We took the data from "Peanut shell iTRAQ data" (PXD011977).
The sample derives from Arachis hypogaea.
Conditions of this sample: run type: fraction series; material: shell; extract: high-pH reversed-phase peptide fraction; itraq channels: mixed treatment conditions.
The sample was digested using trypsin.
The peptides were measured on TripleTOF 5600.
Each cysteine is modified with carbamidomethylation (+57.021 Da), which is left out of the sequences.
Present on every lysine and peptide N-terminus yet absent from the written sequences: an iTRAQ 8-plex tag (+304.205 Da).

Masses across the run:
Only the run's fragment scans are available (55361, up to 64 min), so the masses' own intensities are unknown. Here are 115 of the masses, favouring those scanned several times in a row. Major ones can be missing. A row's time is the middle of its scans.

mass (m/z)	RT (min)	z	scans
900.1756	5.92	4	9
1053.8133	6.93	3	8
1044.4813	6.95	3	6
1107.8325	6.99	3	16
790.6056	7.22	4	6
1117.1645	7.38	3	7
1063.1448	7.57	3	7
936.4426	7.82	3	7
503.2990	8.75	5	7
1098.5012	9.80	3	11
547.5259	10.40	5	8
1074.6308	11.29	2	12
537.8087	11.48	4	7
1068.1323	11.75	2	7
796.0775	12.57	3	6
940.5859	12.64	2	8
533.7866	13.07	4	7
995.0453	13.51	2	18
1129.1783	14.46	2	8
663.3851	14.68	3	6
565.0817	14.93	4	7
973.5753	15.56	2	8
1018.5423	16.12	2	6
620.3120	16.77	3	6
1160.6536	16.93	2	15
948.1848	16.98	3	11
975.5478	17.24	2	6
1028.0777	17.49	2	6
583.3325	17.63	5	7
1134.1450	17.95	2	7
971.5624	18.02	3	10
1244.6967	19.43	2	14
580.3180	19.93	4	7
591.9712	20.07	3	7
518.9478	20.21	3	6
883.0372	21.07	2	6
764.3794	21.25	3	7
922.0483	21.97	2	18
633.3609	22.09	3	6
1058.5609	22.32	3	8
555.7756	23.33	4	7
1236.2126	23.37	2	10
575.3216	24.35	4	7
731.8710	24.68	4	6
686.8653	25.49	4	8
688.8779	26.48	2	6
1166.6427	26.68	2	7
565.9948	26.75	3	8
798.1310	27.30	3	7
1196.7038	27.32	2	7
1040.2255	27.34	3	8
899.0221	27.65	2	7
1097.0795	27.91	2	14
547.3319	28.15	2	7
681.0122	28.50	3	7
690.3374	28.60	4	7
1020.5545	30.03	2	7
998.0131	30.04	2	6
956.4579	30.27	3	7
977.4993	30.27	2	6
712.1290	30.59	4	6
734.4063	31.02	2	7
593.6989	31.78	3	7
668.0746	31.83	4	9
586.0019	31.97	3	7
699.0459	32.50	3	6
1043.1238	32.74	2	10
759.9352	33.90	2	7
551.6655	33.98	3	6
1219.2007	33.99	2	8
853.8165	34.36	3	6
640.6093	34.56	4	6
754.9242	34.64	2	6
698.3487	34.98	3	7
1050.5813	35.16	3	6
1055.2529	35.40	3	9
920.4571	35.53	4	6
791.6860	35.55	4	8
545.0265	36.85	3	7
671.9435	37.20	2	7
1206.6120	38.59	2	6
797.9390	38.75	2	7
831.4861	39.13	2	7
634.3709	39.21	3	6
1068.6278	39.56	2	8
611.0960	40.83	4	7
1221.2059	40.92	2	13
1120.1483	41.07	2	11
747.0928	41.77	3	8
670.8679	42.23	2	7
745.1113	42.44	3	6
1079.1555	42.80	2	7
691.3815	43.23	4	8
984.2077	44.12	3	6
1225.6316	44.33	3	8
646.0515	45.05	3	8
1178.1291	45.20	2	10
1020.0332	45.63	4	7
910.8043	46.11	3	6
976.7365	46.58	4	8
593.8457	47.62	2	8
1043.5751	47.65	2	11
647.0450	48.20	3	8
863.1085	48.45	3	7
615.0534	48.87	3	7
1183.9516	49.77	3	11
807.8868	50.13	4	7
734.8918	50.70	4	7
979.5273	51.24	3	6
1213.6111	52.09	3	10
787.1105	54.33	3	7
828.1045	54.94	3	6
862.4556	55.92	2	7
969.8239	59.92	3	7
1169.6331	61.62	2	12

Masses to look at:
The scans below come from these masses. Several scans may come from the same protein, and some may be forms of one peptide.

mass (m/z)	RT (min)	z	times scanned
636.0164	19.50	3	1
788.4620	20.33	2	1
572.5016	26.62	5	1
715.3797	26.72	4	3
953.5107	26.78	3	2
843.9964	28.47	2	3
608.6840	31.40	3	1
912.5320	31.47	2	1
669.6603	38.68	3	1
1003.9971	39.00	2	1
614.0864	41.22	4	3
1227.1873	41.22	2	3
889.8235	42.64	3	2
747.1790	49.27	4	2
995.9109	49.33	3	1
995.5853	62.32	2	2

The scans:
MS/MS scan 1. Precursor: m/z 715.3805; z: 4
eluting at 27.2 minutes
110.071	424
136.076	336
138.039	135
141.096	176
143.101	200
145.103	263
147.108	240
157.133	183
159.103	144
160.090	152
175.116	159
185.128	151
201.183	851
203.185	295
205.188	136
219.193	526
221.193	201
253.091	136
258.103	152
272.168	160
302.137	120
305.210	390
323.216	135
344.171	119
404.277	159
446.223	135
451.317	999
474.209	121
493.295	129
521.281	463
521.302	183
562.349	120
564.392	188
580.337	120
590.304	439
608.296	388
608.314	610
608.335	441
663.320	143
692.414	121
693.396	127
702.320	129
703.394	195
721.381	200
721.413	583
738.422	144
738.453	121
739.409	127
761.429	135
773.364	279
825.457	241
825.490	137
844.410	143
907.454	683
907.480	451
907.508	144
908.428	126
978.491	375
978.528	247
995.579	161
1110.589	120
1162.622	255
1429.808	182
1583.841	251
Fragment ions: {"y1": 451.317, "y4": 738.422, "y5": 825.457, "y7": 995.579, "y8": 1110.589, "b2": 521.281, "b3": 608.314, "b4": 721.413, "b6": 907.480, "b7": 978.491, "b9": 1162.622, "y2-H2O": 562.349, "y6-NH3": 907.508, "y7-NH3": 978.528, "b3-H2O": 590.304, "b4-H2O": 703.394, "a2": 493.295, "imm(H)": 110.071, "tag ion": 305.210}
Assignment: TDSLADALAIAQHHDAVSGTEK
Chance of being right: 0.99
Alternative assignments: none close
Source protein: Alpha-mannosidase (Ahy_B08g089041, A0A444XWI3)

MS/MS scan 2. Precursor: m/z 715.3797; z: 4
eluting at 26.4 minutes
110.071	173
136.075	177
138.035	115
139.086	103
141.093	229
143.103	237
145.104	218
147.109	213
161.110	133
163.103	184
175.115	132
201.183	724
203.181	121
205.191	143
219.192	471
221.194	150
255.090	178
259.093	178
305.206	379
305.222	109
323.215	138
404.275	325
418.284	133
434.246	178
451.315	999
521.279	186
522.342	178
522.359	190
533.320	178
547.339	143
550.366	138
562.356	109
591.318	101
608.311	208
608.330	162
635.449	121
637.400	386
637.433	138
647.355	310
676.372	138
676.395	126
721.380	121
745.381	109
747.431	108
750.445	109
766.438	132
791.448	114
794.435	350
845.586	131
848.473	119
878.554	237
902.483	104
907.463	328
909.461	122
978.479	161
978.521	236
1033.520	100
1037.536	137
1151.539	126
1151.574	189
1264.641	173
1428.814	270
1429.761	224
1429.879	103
Same precursor as scan 1. Recurring here: that scan's b2, b3, b6 and y1.
Fragment ions: {"y1": 451.315, "b2": 521.279, "b3": 608.311, "b6": 907.463, "b7": 978.521, "y2-H2O": 562.356, "imm(H)": 110.071}
Assignment: TDSLADALAIAQHHDAVSGTEK
Chance of being right: 0.60
Alternative assignments: none close
Source protein: Alpha-mannosidase (Ahy_B08g089041, A0A444XWI3), if the peptide is right

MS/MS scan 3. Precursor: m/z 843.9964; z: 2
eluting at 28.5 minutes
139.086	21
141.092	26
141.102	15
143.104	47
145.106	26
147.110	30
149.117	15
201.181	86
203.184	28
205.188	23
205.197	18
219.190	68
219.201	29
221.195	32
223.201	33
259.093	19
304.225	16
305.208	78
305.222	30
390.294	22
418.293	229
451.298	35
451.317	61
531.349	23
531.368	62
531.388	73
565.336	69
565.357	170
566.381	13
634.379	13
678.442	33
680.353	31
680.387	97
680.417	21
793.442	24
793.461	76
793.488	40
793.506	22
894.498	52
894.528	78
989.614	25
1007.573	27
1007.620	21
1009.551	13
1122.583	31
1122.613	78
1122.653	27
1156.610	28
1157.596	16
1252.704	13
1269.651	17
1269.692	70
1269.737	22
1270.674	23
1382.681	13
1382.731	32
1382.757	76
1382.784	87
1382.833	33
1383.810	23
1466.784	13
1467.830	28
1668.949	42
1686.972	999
Fragment ions: {"y1": 451.317, "y2": 565.357, "y3": 680.387, "y4": 793.461, "y6": 1009.551, "y7": 1156.610, "y8": 1269.692, "b1": 418.293, "b2": 531.388, "b3": 678.442, "b4": 793.488, "b5": 894.528, "b6": 1007.620, "b7": 1122.653, "b6-H2O": 989.614, "a1": 390.294}
Assignment: ILFDTIN[+0.9840]NK
Chance of being right: 0.99
Alternative assignments: none close
Source protein: Peptidase A1 domain-containing protein (Ahy_A08g038528, A0A445BTN3)

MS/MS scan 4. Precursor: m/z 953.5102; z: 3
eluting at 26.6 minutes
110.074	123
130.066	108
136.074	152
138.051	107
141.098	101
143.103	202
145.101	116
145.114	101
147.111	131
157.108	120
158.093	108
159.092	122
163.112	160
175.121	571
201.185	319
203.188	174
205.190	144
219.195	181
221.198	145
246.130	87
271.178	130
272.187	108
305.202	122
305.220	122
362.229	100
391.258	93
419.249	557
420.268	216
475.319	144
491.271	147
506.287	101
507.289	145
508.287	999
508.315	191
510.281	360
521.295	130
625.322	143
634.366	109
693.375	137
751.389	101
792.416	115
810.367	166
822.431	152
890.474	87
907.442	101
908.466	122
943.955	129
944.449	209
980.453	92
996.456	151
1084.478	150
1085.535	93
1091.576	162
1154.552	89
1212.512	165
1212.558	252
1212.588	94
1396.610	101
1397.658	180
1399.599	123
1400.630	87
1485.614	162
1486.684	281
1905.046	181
Fragment ions: {"y12++": 792.416, "b2": 521.295, "b8": 1091.576}
Assignment: TDSLADALAIAQHHDAVSGTEK
Chance of being right: 0.60
Alternative assignments: HTATSFRHVVTSTRFAPNSGQPR, probability 0.15
Source protein: Alpha-mannosidase (Ahy_B08g089041, A0A444XWI3), if the peptide is right

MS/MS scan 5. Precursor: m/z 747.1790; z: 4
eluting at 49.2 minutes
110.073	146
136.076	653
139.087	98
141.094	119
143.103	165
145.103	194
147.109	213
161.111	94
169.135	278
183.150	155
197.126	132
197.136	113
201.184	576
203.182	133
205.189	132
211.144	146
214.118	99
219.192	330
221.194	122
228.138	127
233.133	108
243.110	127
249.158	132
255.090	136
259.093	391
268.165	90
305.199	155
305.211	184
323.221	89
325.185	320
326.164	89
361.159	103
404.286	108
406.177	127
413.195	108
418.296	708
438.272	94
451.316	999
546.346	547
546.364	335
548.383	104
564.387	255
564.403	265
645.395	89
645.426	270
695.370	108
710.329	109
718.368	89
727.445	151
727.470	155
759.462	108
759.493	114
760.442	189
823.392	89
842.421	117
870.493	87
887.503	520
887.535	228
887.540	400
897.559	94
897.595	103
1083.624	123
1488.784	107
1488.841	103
Fragment ions: {"y1": 451.316, "y2": 564.403, "y3": 727.470, "y5": 897.559, "b1": 418.296, "b2": 546.346, "b3": 645.426, "b4": 759.462, "b5": 887.535, "b11": 1488.784, "b5-NH3": 870.493, "int(AGN)": 243.110, "int(PVA)": 268.165, "int(QPV)": 325.185, "int(PINL)": 438.272, "imm(Y)": 136.076, "tag ion": 305.211}
Assignment: LQVNQPVAGNYYPINLGIYLK
Chance of being right: 0.99
Alternative assignments: none close
Source protein: Alpha-mannosidase (Ahy_B08g089041, A0A444XWI3)

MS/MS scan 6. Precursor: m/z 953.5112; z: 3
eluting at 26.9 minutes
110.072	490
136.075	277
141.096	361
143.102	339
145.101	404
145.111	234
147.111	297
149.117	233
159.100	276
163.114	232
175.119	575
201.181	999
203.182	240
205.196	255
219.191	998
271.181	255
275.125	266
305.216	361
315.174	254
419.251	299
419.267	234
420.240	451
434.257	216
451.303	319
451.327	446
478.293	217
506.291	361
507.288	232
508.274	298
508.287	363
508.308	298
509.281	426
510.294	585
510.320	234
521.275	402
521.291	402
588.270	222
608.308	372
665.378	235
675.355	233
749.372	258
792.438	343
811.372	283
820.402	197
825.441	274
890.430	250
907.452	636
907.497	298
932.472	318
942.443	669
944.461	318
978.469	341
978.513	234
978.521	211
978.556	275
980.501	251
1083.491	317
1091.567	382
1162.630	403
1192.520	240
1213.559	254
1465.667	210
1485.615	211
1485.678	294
The same neutral mass as scan 1, in a different charge state and at about the same time. Shared peaks include scan 1's b2, b3, b7, b9 and y1.
Fragment ions: {"y1": 451.327, "b2": 521.291, "b3": 608.308, "b5": 792.438, "b6": 907.452, "b7": 978.513, "b8": 1091.567, "b9": 1162.630, "b15++": 932.472, "y6-NH3": 907.497, "y7-NH3": 978.556, "imm(H)": 110.072}
Assignment: TDSLADALAIAQHHDAVSGTEK
Chance of being right: 0.90
Alternative assignments: none close
Source protein: Alpha-mannosidase (Ahy_B08g089041, A0A444XWI3)

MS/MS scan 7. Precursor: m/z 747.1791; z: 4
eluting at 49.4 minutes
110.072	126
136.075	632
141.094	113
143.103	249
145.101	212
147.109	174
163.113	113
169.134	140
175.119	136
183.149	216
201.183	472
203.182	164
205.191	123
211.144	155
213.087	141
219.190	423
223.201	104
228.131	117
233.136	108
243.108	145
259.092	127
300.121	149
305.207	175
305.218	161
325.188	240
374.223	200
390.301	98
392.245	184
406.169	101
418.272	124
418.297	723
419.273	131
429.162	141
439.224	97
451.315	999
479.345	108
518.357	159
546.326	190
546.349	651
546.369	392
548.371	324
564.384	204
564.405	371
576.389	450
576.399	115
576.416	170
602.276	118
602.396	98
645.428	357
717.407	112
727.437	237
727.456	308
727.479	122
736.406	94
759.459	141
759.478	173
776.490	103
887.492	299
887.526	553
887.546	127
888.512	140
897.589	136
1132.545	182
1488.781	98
Same precursor as scan 5 and at about the same time. Recurring here: that scan's b1, b2, b3, b4, b5, y1, y2 and y3.
Fragment ions: {"y1": 451.315, "y2": 564.405, "y3": 727.456, "y5": 897.589, "b1": 418.297, "b2": 546.349, "b3": 645.428, "b4": 759.459, "b5": 887.526, "a1": 390.301, "a2": 518.357, "int(AGN)": 243.108, "int(QPV)": 325.188, "int(AGNY)": 406.169, "imm(Y)": 136.075}
Assignment: LQVNQPVAGNYYPINLGIYLK
Chance of being right: 0.90
Alternative assignments: none close
Source protein: Alpha-mannosidase (Ahy_B08g089041, A0A444XWI3)

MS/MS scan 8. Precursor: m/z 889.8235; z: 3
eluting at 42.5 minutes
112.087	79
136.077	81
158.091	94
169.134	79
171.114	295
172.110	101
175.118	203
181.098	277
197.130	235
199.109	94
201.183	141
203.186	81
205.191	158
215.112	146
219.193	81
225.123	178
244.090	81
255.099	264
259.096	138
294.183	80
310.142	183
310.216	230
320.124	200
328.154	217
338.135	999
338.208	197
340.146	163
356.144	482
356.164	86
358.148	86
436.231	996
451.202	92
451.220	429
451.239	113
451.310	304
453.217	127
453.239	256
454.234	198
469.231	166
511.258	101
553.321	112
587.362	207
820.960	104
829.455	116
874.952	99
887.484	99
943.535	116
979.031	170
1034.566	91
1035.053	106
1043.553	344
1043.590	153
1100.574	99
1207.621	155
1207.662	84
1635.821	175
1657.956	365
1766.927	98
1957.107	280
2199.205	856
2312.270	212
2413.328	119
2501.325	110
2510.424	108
Fragment ions: {"y1": 175.118, "y10++": 553.321, "y1-NH3": 158.091, "imm(R-NH3)": 112.087, "imm(Y)": 136.077}
Assignment: SHSYAIPASTRSFLRGSLSVAR
Chance of being right: 0.30
Alternative assignments: ASTM[+15.9949]ASKYTGGSATFMK, probability 0.15

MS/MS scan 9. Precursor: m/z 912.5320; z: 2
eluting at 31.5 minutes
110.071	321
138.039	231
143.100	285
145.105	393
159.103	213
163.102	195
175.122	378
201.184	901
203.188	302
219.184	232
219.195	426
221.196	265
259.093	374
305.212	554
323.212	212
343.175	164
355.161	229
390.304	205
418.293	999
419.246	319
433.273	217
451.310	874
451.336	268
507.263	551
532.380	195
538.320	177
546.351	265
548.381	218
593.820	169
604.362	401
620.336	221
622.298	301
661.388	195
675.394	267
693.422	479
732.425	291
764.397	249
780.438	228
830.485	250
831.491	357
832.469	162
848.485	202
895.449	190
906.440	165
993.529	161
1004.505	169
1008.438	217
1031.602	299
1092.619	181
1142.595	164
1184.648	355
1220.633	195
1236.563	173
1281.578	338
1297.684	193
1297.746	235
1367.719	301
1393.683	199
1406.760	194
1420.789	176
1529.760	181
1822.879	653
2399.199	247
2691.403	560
Fragment ions: {"y1": 451.310, "y6": 993.529, "y7": 1092.619, "y10": 1406.760, "b1": 418.293, "b2": 604.362, "b3": 661.388, "b4": 732.425, "b5": 831.491, "b7": 1031.602, "a1": 390.304, "tag ion": 305.212}
Assignment: LWGAVAEVNEK
Chance of being right: 0.99
Alternative assignments: none close
Source protein: rRNA biogenesis protein RRP5 (Ahy_A02g004987, A0A445E5L4)

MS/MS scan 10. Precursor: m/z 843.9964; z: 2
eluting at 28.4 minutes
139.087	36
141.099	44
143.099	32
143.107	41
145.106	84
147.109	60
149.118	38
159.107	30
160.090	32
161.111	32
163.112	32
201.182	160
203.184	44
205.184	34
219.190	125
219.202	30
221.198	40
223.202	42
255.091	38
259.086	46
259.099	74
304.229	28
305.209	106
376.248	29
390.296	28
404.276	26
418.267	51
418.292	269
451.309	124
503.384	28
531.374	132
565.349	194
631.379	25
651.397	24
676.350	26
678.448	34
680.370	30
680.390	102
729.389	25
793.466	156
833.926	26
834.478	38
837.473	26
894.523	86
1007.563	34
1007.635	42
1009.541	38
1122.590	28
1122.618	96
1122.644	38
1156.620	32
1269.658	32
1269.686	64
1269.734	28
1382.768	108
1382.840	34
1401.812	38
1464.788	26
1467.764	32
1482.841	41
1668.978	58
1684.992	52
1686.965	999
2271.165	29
Same precursor as scan 3 and at about the same time. Shared peaks include scan 3's b2, b3, b5, b7, y3, y6, y7 and y8.
Fragment ions: {"y3": 680.390, "y6": 1009.541, "y7": 1156.620, "y8": 1269.686, "b1": 418.292, "b2": 531.374, "b3": 678.448, "b4": 793.466, "b5": 894.523, "b7": 1122.644, "a1": 390.296, "a2": 503.384}
Assignment: ILFDTIN[+0.9840]NK
Chance of being right: 0.99
Alternative assignments: none close
Source protein: Peptidase A1 domain-containing protein (Ahy_A08g038528, A0A445BTN3)

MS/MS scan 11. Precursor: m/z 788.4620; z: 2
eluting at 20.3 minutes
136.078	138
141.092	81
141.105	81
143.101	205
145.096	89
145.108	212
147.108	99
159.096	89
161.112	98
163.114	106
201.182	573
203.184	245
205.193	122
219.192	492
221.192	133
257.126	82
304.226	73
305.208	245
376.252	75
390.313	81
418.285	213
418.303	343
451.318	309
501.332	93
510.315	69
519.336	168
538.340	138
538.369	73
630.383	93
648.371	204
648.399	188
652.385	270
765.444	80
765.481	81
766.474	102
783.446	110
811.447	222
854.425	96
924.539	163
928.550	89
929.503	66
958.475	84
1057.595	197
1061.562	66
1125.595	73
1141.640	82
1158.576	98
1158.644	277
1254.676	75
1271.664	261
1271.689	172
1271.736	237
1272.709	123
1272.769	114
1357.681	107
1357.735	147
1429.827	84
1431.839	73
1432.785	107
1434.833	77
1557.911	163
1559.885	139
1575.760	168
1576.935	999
Fragment ions: {"y1": 451.318, "y2": 538.340, "y3": 652.385, "y4": 765.481, "y5": 928.550, "y6": 1057.595, "y7": 1158.644, "b1": 418.303, "b2": 519.336, "b3": 648.399, "b4": 811.447, "b5": 924.539, "b7": 1125.595, "b2-H2O": 501.332, "b3-H2O": 630.383, "imm(Y)": 136.078}
Assignment: LTEYINSK
Chance of being right: 0.99
Alternative assignments: none close
Source protein: Alpha-mannosidase (Ahy_B08g089041, A0A444XWI3)

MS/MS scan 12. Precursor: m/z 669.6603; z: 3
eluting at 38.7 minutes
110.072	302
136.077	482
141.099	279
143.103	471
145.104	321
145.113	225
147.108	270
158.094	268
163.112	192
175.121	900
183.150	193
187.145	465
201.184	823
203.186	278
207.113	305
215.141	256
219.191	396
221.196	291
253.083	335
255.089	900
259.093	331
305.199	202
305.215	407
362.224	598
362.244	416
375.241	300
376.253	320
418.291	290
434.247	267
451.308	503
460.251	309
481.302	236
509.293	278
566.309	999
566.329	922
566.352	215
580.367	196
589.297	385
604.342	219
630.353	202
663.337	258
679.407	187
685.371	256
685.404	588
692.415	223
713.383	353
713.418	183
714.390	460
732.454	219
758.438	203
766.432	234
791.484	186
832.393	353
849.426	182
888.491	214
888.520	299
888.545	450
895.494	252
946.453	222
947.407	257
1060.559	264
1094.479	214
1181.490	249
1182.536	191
Fragment ions: {"y1": 175.121, "y4": 460.251, "y5": 589.297, "y7": 832.393, "y8": 947.407, "y9": 1094.479, "y10": 1181.490, "b2": 509.293, "b3": 566.329, "b4": 713.383, "b7": 1060.559, "y1-NH3": 158.094, "b6-H2O": 895.494, "a2": 481.302, "tag ion": 305.215}
Assignment: GFGFISFDNEEAVDR
Chance of being right: 0.99
Alternative assignments: none close
Source protein: Heterogeneous nuclear ribonucleoprotein (Ahy_B09g098217, A0A444XQW6)

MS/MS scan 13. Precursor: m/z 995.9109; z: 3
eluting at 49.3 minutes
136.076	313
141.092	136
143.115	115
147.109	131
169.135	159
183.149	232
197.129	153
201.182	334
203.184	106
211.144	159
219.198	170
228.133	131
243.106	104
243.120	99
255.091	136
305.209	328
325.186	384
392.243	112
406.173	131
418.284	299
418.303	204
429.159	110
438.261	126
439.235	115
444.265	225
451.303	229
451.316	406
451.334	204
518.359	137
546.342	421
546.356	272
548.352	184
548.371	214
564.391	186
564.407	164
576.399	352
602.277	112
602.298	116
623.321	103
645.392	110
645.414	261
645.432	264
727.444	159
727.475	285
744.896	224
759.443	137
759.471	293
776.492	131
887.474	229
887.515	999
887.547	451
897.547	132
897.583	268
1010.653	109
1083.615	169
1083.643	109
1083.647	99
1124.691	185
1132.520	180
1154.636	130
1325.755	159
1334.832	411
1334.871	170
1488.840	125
The same neutral mass as scan 7, at another charge and at about the same time. The peaks in common include scan 7's b1, b2, b3, b4, b5, y1, y2 and y5.
Fragment ions: {"y1": 451.316, "y2": 564.407, "y3": 727.475, "y5": 897.583, "y6": 1010.653, "y7": 1124.691, "y9": 1334.832, "b1": 418.303, "b2": 546.356, "b3": 645.432, "b4": 759.471, "b5": 887.515, "b7": 1083.647, "b10": 1325.755, "b11": 1488.840, "a2": 518.359, "int(QPV)": 325.186, "int(AGNY)": 406.173, "int(VNQP)": 439.235, "int(PVAGNY)": 602.298, "imm(Y)": 136.076}
Assignment: LQVNQPVAGNYYPINLGIYLK
Chance of being right: 0.99
Alternative assignments: none close
Source protein: Alpha-mannosidase (Ahy_B08g089041, A0A444XWI3)

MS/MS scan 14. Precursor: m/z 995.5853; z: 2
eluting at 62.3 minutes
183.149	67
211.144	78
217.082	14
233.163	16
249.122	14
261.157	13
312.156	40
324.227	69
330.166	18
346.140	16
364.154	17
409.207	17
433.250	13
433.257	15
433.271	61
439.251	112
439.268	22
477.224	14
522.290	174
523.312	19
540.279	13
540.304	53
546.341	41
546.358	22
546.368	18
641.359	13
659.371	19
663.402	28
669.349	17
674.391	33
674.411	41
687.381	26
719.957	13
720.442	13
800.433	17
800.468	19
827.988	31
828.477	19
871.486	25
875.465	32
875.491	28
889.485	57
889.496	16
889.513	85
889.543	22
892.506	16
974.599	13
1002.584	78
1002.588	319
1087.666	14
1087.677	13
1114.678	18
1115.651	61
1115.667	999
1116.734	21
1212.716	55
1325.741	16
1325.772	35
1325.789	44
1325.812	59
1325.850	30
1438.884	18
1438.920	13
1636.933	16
Fragment ions: {"y8": 875.491, "b1": 433.271, "b2": 546.358, "b3": 674.411, "b5": 889.513, "b6": 1002.588, "b7": 1115.667, "b8": 1212.716, "b9": 1325.812, "b10": 1438.884, "b5-H2O": 871.486, "b12-H2O": 1636.933, "a6": 974.599, "a7": 1087.677, "int(LP-CO)": 183.149, "int(LP)": 211.144, "int(DT)": 217.082, "int(TF)": 249.122, "int(LDT-H2O)": 312.156, "int(LLP)": 324.227, "int(LDT)": 330.166, "int(PILDT)": 540.304}
Assignment: QIQSQLLPILDTFIG
Chance of being right: 0.99
Alternative assignments: none close
Source protein: Alpha-mannosidase (Ahy_B08g089041, A0A444XWI3)

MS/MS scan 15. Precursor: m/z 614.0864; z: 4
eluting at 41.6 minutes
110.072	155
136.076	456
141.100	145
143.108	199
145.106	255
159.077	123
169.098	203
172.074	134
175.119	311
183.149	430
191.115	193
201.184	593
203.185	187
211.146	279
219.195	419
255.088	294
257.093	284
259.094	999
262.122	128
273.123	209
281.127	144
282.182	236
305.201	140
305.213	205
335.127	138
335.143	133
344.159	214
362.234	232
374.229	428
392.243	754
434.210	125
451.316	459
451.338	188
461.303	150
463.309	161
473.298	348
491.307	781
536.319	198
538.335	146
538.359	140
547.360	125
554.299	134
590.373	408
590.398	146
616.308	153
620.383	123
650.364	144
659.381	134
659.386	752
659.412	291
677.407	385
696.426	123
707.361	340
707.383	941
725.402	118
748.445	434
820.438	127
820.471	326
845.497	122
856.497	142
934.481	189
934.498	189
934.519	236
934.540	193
Fragment ions: {"y1": 175.119, "y4": 536.319, "y5": 650.364, "y6": 707.383, "y7": 820.471, "y8": 934.519, "b1": 392.243, "b2": 491.307, "b3": 590.373, "b4": 677.407, "b5": 748.445, "b6": 845.497, "b2-H2O": 473.298, "b4-H2O": 659.412, "a2": 463.309, "int(API)": 282.182, "imm(Y)": 136.076, "tag ion": 305.213}
Assignment: SVVSAPIASGQAFNIGNYVVR
Chance of being right: 0.99
Alternative assignments: none close
Source protein: Peptidase A1 domain-containing protein (Ahy_A08g038528, A0A445BTN3)

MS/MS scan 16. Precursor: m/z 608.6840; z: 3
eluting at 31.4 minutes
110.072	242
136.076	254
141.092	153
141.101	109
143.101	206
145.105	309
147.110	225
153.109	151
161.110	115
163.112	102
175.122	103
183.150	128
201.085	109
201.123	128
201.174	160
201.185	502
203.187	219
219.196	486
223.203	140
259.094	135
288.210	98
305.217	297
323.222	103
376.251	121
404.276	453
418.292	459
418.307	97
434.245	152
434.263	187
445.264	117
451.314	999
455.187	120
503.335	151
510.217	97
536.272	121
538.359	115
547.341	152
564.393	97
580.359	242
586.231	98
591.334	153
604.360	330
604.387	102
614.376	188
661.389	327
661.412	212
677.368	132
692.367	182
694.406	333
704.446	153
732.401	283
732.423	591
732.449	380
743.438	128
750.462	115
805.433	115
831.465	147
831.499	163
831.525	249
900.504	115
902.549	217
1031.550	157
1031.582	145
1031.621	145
Same neutral mass as scan 9, at another charge and at about the same time. The peaks in common include scan 9's b1, b3, b4, b5, b7 and y1.
Fragment ions: {"y1": 451.314, "y2": 580.359, "y3": 694.406, "b1": 418.292, "b2": 604.387, "b3": 661.389, "b4": 732.423, "b5": 831.499, "b6": 902.549, "b7": 1031.582, "y3-NH3": 677.368}
Assignment: LWGAVAEVNEK
Chance of being right: 0.99
Alternative assignments: none close
Source protein: rRNA biogenesis protein RRP5 (Ahy_A02g004987, A0A445E5L4)

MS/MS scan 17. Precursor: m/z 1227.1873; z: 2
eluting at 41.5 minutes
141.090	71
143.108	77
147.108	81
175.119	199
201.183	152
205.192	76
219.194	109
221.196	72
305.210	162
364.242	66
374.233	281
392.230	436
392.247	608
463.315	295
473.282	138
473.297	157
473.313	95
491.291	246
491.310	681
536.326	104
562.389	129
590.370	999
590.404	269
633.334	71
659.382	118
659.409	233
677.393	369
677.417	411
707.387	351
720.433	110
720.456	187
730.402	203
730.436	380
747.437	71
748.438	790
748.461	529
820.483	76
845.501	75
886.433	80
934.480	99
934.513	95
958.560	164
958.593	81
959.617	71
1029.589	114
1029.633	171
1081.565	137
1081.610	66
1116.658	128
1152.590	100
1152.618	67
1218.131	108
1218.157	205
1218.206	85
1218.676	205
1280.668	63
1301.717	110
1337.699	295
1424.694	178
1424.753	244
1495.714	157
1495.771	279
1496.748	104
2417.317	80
The same neutral mass as scan 15, at another charge and at about the same time. The peaks in common include scan 15's b4, b5, b6, y1, y4, y6, y7 and y8.
Fragment ions: {"y1": 175.119, "y4": 536.326, "y6": 707.387, "y7": 820.483, "y8": 934.513, "y9": 1081.565, "y10": 1152.618, "y11": 1280.668, "y12": 1337.699, "y13": 1424.753, "y14": 1495.771, "b1": 392.247, "b2": 491.310, "b3": 590.370, "b4": 677.417, "b5": 748.461, "b6": 845.501, "b7": 958.593, "b8": 1029.633, "b9": 1116.658, "b11": 1301.717, "y5-NH3": 633.334, "b2-H2O": 473.297, "b4-H2O": 659.409, "b5-H2O": 730.436, "a2": 463.315, "a3": 562.389, "a5": 720.456, "p-H2O++": 1218.157, "p-NH3++": 1218.676}
Assignment: SVVSAPIASGQAFNIGNYVVR
Chance of being right: 0.99
Alternative assignments: none close
Source protein: Peptidase A1 domain-containing protein (Ahy_A08g038528, A0A445BTN3)

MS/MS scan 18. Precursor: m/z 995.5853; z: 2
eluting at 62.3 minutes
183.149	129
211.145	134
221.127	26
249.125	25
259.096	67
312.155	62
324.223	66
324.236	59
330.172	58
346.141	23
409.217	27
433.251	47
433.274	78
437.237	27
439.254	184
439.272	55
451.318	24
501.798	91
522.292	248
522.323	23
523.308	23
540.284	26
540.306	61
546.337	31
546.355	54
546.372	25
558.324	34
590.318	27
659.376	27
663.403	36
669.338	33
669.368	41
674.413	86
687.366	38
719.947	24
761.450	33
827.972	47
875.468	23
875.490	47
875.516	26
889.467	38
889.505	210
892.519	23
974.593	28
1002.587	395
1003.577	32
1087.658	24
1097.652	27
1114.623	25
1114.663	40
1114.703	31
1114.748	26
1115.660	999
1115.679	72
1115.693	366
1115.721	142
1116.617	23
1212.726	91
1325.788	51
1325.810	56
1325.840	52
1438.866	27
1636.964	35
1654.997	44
Same precursor as scan 14 and at about the same time. Recurring here: that scan's b3, b5, b6, b7, b8, b9, b10 and y8.
Fragment ions: {"y4": 437.237, "y8": 875.490, "b1": 433.274, "b2": 546.355, "b3": 674.413, "b4": 761.450, "b5": 889.505, "b6": 1002.587, "b7": 1115.679, "b8": 1212.726, "b9": 1325.810, "b10": 1438.866, "b12": 1654.997, "b7-H2O": 1097.652, "b12-H2O": 1636.964, "a6": 974.593, "int(PILD)": 439.254, "int(PILDT)": 540.306}
Assignment: QIQSQLLPILDTFIG
Chance of being right: 0.99
Alternative assignments: none close
Source protein: Alpha-mannosidase (Ahy_B08g089041, A0A444XWI3)

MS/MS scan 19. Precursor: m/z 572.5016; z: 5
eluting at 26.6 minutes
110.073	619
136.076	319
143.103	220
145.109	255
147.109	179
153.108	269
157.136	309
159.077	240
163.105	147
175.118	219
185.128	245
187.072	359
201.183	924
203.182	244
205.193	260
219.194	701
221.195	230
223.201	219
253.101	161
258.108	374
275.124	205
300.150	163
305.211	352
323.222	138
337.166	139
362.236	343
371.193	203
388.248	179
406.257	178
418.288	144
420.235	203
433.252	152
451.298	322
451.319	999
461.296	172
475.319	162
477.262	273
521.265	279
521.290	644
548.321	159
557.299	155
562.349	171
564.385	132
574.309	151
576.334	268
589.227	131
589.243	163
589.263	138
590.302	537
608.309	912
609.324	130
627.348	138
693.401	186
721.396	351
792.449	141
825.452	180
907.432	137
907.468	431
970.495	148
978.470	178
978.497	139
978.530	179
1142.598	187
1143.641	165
Same neutral mass as scan 1, at another charge. Shared peaks include that scan's b2, b3, b4, b6, b7, y1 and y5.
Fragment ions: {"y1": 451.319, "y5": 825.452, "b1": 406.257, "b2": 521.290, "b3": 608.309, "b4": 721.396, "b5": 792.449, "b6": 907.468, "b7": 978.497, "y2-H2O": 562.349, "y7-NH3": 978.530, "b3-H2O": 590.302, "a4": 693.401, "int(ADA)": 258.108, "int(LAD)": 300.150, "int(LADA)": 371.193, "imm(H)": 110.073, "tag ion": 305.211}
Assignment: TDSLADALAIAQHHDAVSGTEK
Chance of being right: 0.90
Alternative assignments: none close
Source protein: Alpha-mannosidase (Ahy_B08g089041, A0A444XWI3)

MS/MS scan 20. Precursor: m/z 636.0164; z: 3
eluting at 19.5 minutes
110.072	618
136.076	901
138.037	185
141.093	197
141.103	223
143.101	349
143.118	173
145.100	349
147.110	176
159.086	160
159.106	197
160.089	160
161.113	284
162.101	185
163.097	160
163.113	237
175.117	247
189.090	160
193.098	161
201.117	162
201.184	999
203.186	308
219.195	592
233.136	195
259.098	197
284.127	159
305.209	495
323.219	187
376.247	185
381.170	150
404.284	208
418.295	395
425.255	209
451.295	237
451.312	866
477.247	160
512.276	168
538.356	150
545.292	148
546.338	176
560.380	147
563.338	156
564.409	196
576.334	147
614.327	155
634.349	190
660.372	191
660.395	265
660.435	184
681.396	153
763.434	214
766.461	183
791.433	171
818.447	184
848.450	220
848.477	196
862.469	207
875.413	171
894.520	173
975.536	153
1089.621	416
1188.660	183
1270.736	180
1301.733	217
Fragment ions: {"y1": 451.312, "y2": 564.409, "y4": 766.461, "y6": 894.520, "b1": 418.295, "b3": 660.395, "b4": 791.433, "b5": 848.450, "y9-H2O++": 614.327, "imm(Y)": 136.076, "tag ion": 305.209}
Assignment: LQNMGYGASDLK as its M+1 isotope
Chance of being right: 0.99
Alternative assignments: none close
Source protein: rRNA biogenesis protein RRP5 (Ahy_A02g004987, A0A445E5L4)

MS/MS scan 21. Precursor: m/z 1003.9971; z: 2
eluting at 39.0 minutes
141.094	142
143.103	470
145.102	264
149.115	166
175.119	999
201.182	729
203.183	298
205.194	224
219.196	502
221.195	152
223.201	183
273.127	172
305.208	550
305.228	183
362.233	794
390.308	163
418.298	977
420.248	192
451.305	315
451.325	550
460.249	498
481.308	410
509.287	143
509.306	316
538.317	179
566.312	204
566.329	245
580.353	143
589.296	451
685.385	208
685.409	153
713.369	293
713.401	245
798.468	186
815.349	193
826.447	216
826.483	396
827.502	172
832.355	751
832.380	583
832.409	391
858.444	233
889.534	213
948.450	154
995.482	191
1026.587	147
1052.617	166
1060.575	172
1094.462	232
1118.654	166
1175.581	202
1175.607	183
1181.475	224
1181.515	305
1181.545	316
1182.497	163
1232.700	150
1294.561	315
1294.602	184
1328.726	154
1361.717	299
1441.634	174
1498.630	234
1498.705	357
The same neutral mass as scan 12, at another charge and at about the same time. Shared peaks include scan 12's b4, b7, y1, y4, y5, y7, y9 and y10.
Fragment ions: {"y1": 175.119, "y4": 460.249, "y5": 589.296, "y7": 832.380, "y9": 1094.462, "y10": 1181.515, "y11": 1294.602, "y12": 1441.634, "y13": 1498.705, "b1": 362.233, "b2": 509.306, "b3": 566.329, "b4": 713.401, "b5": 826.483, "b7": 1060.575, "b8": 1175.607, "y7-NH3": 815.349, "a2": 481.308, "p-NH3++": 995.482}
Assignment: GFGFISFDNEEAVDR
Chance of being right: 0.99
Alternative assignments: none close
Source protein: Heterogeneous nuclear ribonucleoprotein (Ahy_B09g098217, A0A444XQW6)

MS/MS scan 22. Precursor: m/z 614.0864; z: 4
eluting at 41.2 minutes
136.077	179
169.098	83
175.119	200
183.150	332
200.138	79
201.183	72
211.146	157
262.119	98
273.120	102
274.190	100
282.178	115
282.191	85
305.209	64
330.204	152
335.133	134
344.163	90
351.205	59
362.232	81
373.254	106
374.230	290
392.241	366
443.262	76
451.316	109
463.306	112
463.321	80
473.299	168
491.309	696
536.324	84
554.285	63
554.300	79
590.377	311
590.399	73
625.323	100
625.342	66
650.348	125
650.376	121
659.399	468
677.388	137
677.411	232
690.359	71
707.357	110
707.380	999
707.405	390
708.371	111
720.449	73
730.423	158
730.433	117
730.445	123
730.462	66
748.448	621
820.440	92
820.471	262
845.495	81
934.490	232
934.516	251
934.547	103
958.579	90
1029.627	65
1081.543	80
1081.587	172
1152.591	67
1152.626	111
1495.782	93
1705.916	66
The same precursor as scan 15 and at about the same time. Shared peaks include scan 15's b4, b5, b6, y1, y4, y6, y7 and y8.
Fragment ions: {"y1": 175.119, "y2": 274.190, "y3": 373.254, "y4": 536.324, "y6": 707.380, "y7": 820.471, "y8": 934.516, "y9": 1081.587, "y10": 1152.626, "y14": 1495.782, "y16": 1705.916, "b1": 392.241, "b2": 491.309, "b3": 590.377, "b4": 677.411, "b5": 748.448, "b6": 845.495, "b7": 958.579, "b8": 1029.627, "y6-NH3": 690.359, "b2-H2O": 473.299, "b4-H2O": 659.399, "b5-H2O": 730.445, "a2": 463.321, "int(AP)": 169.098, "int(PI-CO)": 183.150, "int(PI)": 211.146, "int(FN)": 262.119, "int(SGQ)": 273.120, "int(GNY)": 335.133, "imm(Y)": 136.077}
Assignment: SVVSAPIASGQAFNIGNYVVR
Chance of being right: 0.99
Alternative assignments: none close
Source protein: Peptidase A1 domain-containing protein (Ahy_A08g038528, A0A445BTN3)

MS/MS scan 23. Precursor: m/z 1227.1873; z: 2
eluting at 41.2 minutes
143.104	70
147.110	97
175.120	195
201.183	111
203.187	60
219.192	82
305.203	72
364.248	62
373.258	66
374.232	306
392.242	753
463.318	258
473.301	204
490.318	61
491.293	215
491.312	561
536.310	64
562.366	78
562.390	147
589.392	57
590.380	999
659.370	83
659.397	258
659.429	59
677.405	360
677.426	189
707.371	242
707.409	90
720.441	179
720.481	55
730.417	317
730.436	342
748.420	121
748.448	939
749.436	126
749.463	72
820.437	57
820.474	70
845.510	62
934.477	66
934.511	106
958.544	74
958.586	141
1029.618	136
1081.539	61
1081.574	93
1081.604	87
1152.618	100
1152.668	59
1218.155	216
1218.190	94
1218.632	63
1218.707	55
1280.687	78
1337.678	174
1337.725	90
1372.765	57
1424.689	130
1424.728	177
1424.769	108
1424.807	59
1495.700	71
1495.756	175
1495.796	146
Same precursor as scan 17 and at about the same time. Shared peaks include that scan's y7, y8, y9, y10, y11, y12, y13 and y14.
Fragment ions: {"y1": 175.120, "y3": 373.258, "y4": 536.310, "y6": 707.371, "y7": 820.474, "y8": 934.511, "y9": 1081.574, "y10": 1152.618, "y11": 1280.687, "y12": 1337.678, "y13": 1424.728, "y14": 1495.756, "b1": 392.242, "b2": 491.312, "b3": 590.380, "b4": 677.405, "b5": 748.448, "b6": 845.510, "b7": 958.586, "b8": 1029.618, "b12": 1372.765, "b2-H2O": 473.301, "b4-H2O": 659.397, "b5-H2O": 730.436, "a1": 364.248, "a2": 463.318, "a3": 562.390, "p-H2O++": 1218.155}
Assignment: SVVSAPIASGQAFNIGNYVVR
Chance of being right: 0.99
Alternative assignments: none close
Source protein: Peptidase A1 domain-containing protein (Ahy_A08g038528, A0A445BTN3)

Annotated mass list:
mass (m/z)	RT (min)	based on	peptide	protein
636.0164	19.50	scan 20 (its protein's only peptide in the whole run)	LQNMGYGASDLK as its M+1 isotope	rRNA biogenesis protein RRP5 (A0A445E5L4) (rests on one peptide)
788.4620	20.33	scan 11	LTEYINSK	Alpha-mannosidase (A0A444XWI3)
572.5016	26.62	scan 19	TDSLADALAIAQHHDAVSGTEK	Alpha-mannosidase (A0A444XWI3)
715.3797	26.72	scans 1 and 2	TDSLADALAIAQHHDAVSGTEK	Alpha-mannosidase (A0A444XWI3)
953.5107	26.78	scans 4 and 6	TDSLADALAIAQHHDAVSGTEK	Alpha-mannosidase (A0A444XWI3)
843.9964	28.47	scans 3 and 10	ILFDTIN[+0.9840]NK	Peptidase A1 domain-containing protein (A0A445BTN3)
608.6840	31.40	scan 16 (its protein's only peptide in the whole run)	LWGAVAEVNEK	rRNA biogenesis protein RRP5 (A0A445E5L4) (rests on one peptide)
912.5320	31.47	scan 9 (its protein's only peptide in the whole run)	LWGAVAEVNEK	rRNA biogenesis protein RRP5 (A0A445E5L4) (rests on one peptide)
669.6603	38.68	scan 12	GFGFISFDNEEAVDR	Heterogeneous nuclear ribonucleoprotein (A0A444XQW6)
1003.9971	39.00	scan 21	GFGFISFDNEEAVDR	Heterogeneous nuclear ribonucleoprotein (A0A444XQW6)
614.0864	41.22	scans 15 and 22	SVVSAPIASGQAFNIGNYVVR	Peptidase A1 domain-containing protein (A0A445BTN3)
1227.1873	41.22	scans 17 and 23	SVVSAPIASGQAFNIGNYVVR	Peptidase A1 domain-containing protein (A0A445BTN3)
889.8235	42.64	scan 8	SHSYAIPASTRSFLRGSLSVAR (only a guess)	-
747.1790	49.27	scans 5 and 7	LQVNQPVAGNYYPINLGIYLK	Alpha-mannosidase (A0A444XWI3)
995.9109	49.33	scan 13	LQVNQPVAGNYYPINLGIYLK	Alpha-mannosidase (A0A444XWI3)
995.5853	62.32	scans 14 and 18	QIQSQLLPILDTFIG	Alpha-mannosidase (A0A444XWI3)

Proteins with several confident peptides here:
- Scans 1, 5, 6, 7, 11, 13, 14, 18 and 19: 4 peptides of Alpha-mannosidase (Ahy_B08g089041, A0A444XWI3). These scans cover residues 446-467, 566-580, 661-668 and 805-825 of its 1055 residues. Scans 2 and 4 may belong here too.
- Scans 3, 10, 15, 17, 22 and 23: 2 peptides of Peptidase A1 domain-containing protein (Ahy_A08g038528, A0A445BTN3). These scans cover residues 113-133 and 452-460 of its 469 residues.
- Scans 9, 16 and 20: 2 peptides of rRNA biogenesis protein RRP5 (Ahy_A02g004987, A0A445E5L4). These scans cover residues 157-167 and 907-918 of its 2002 residues.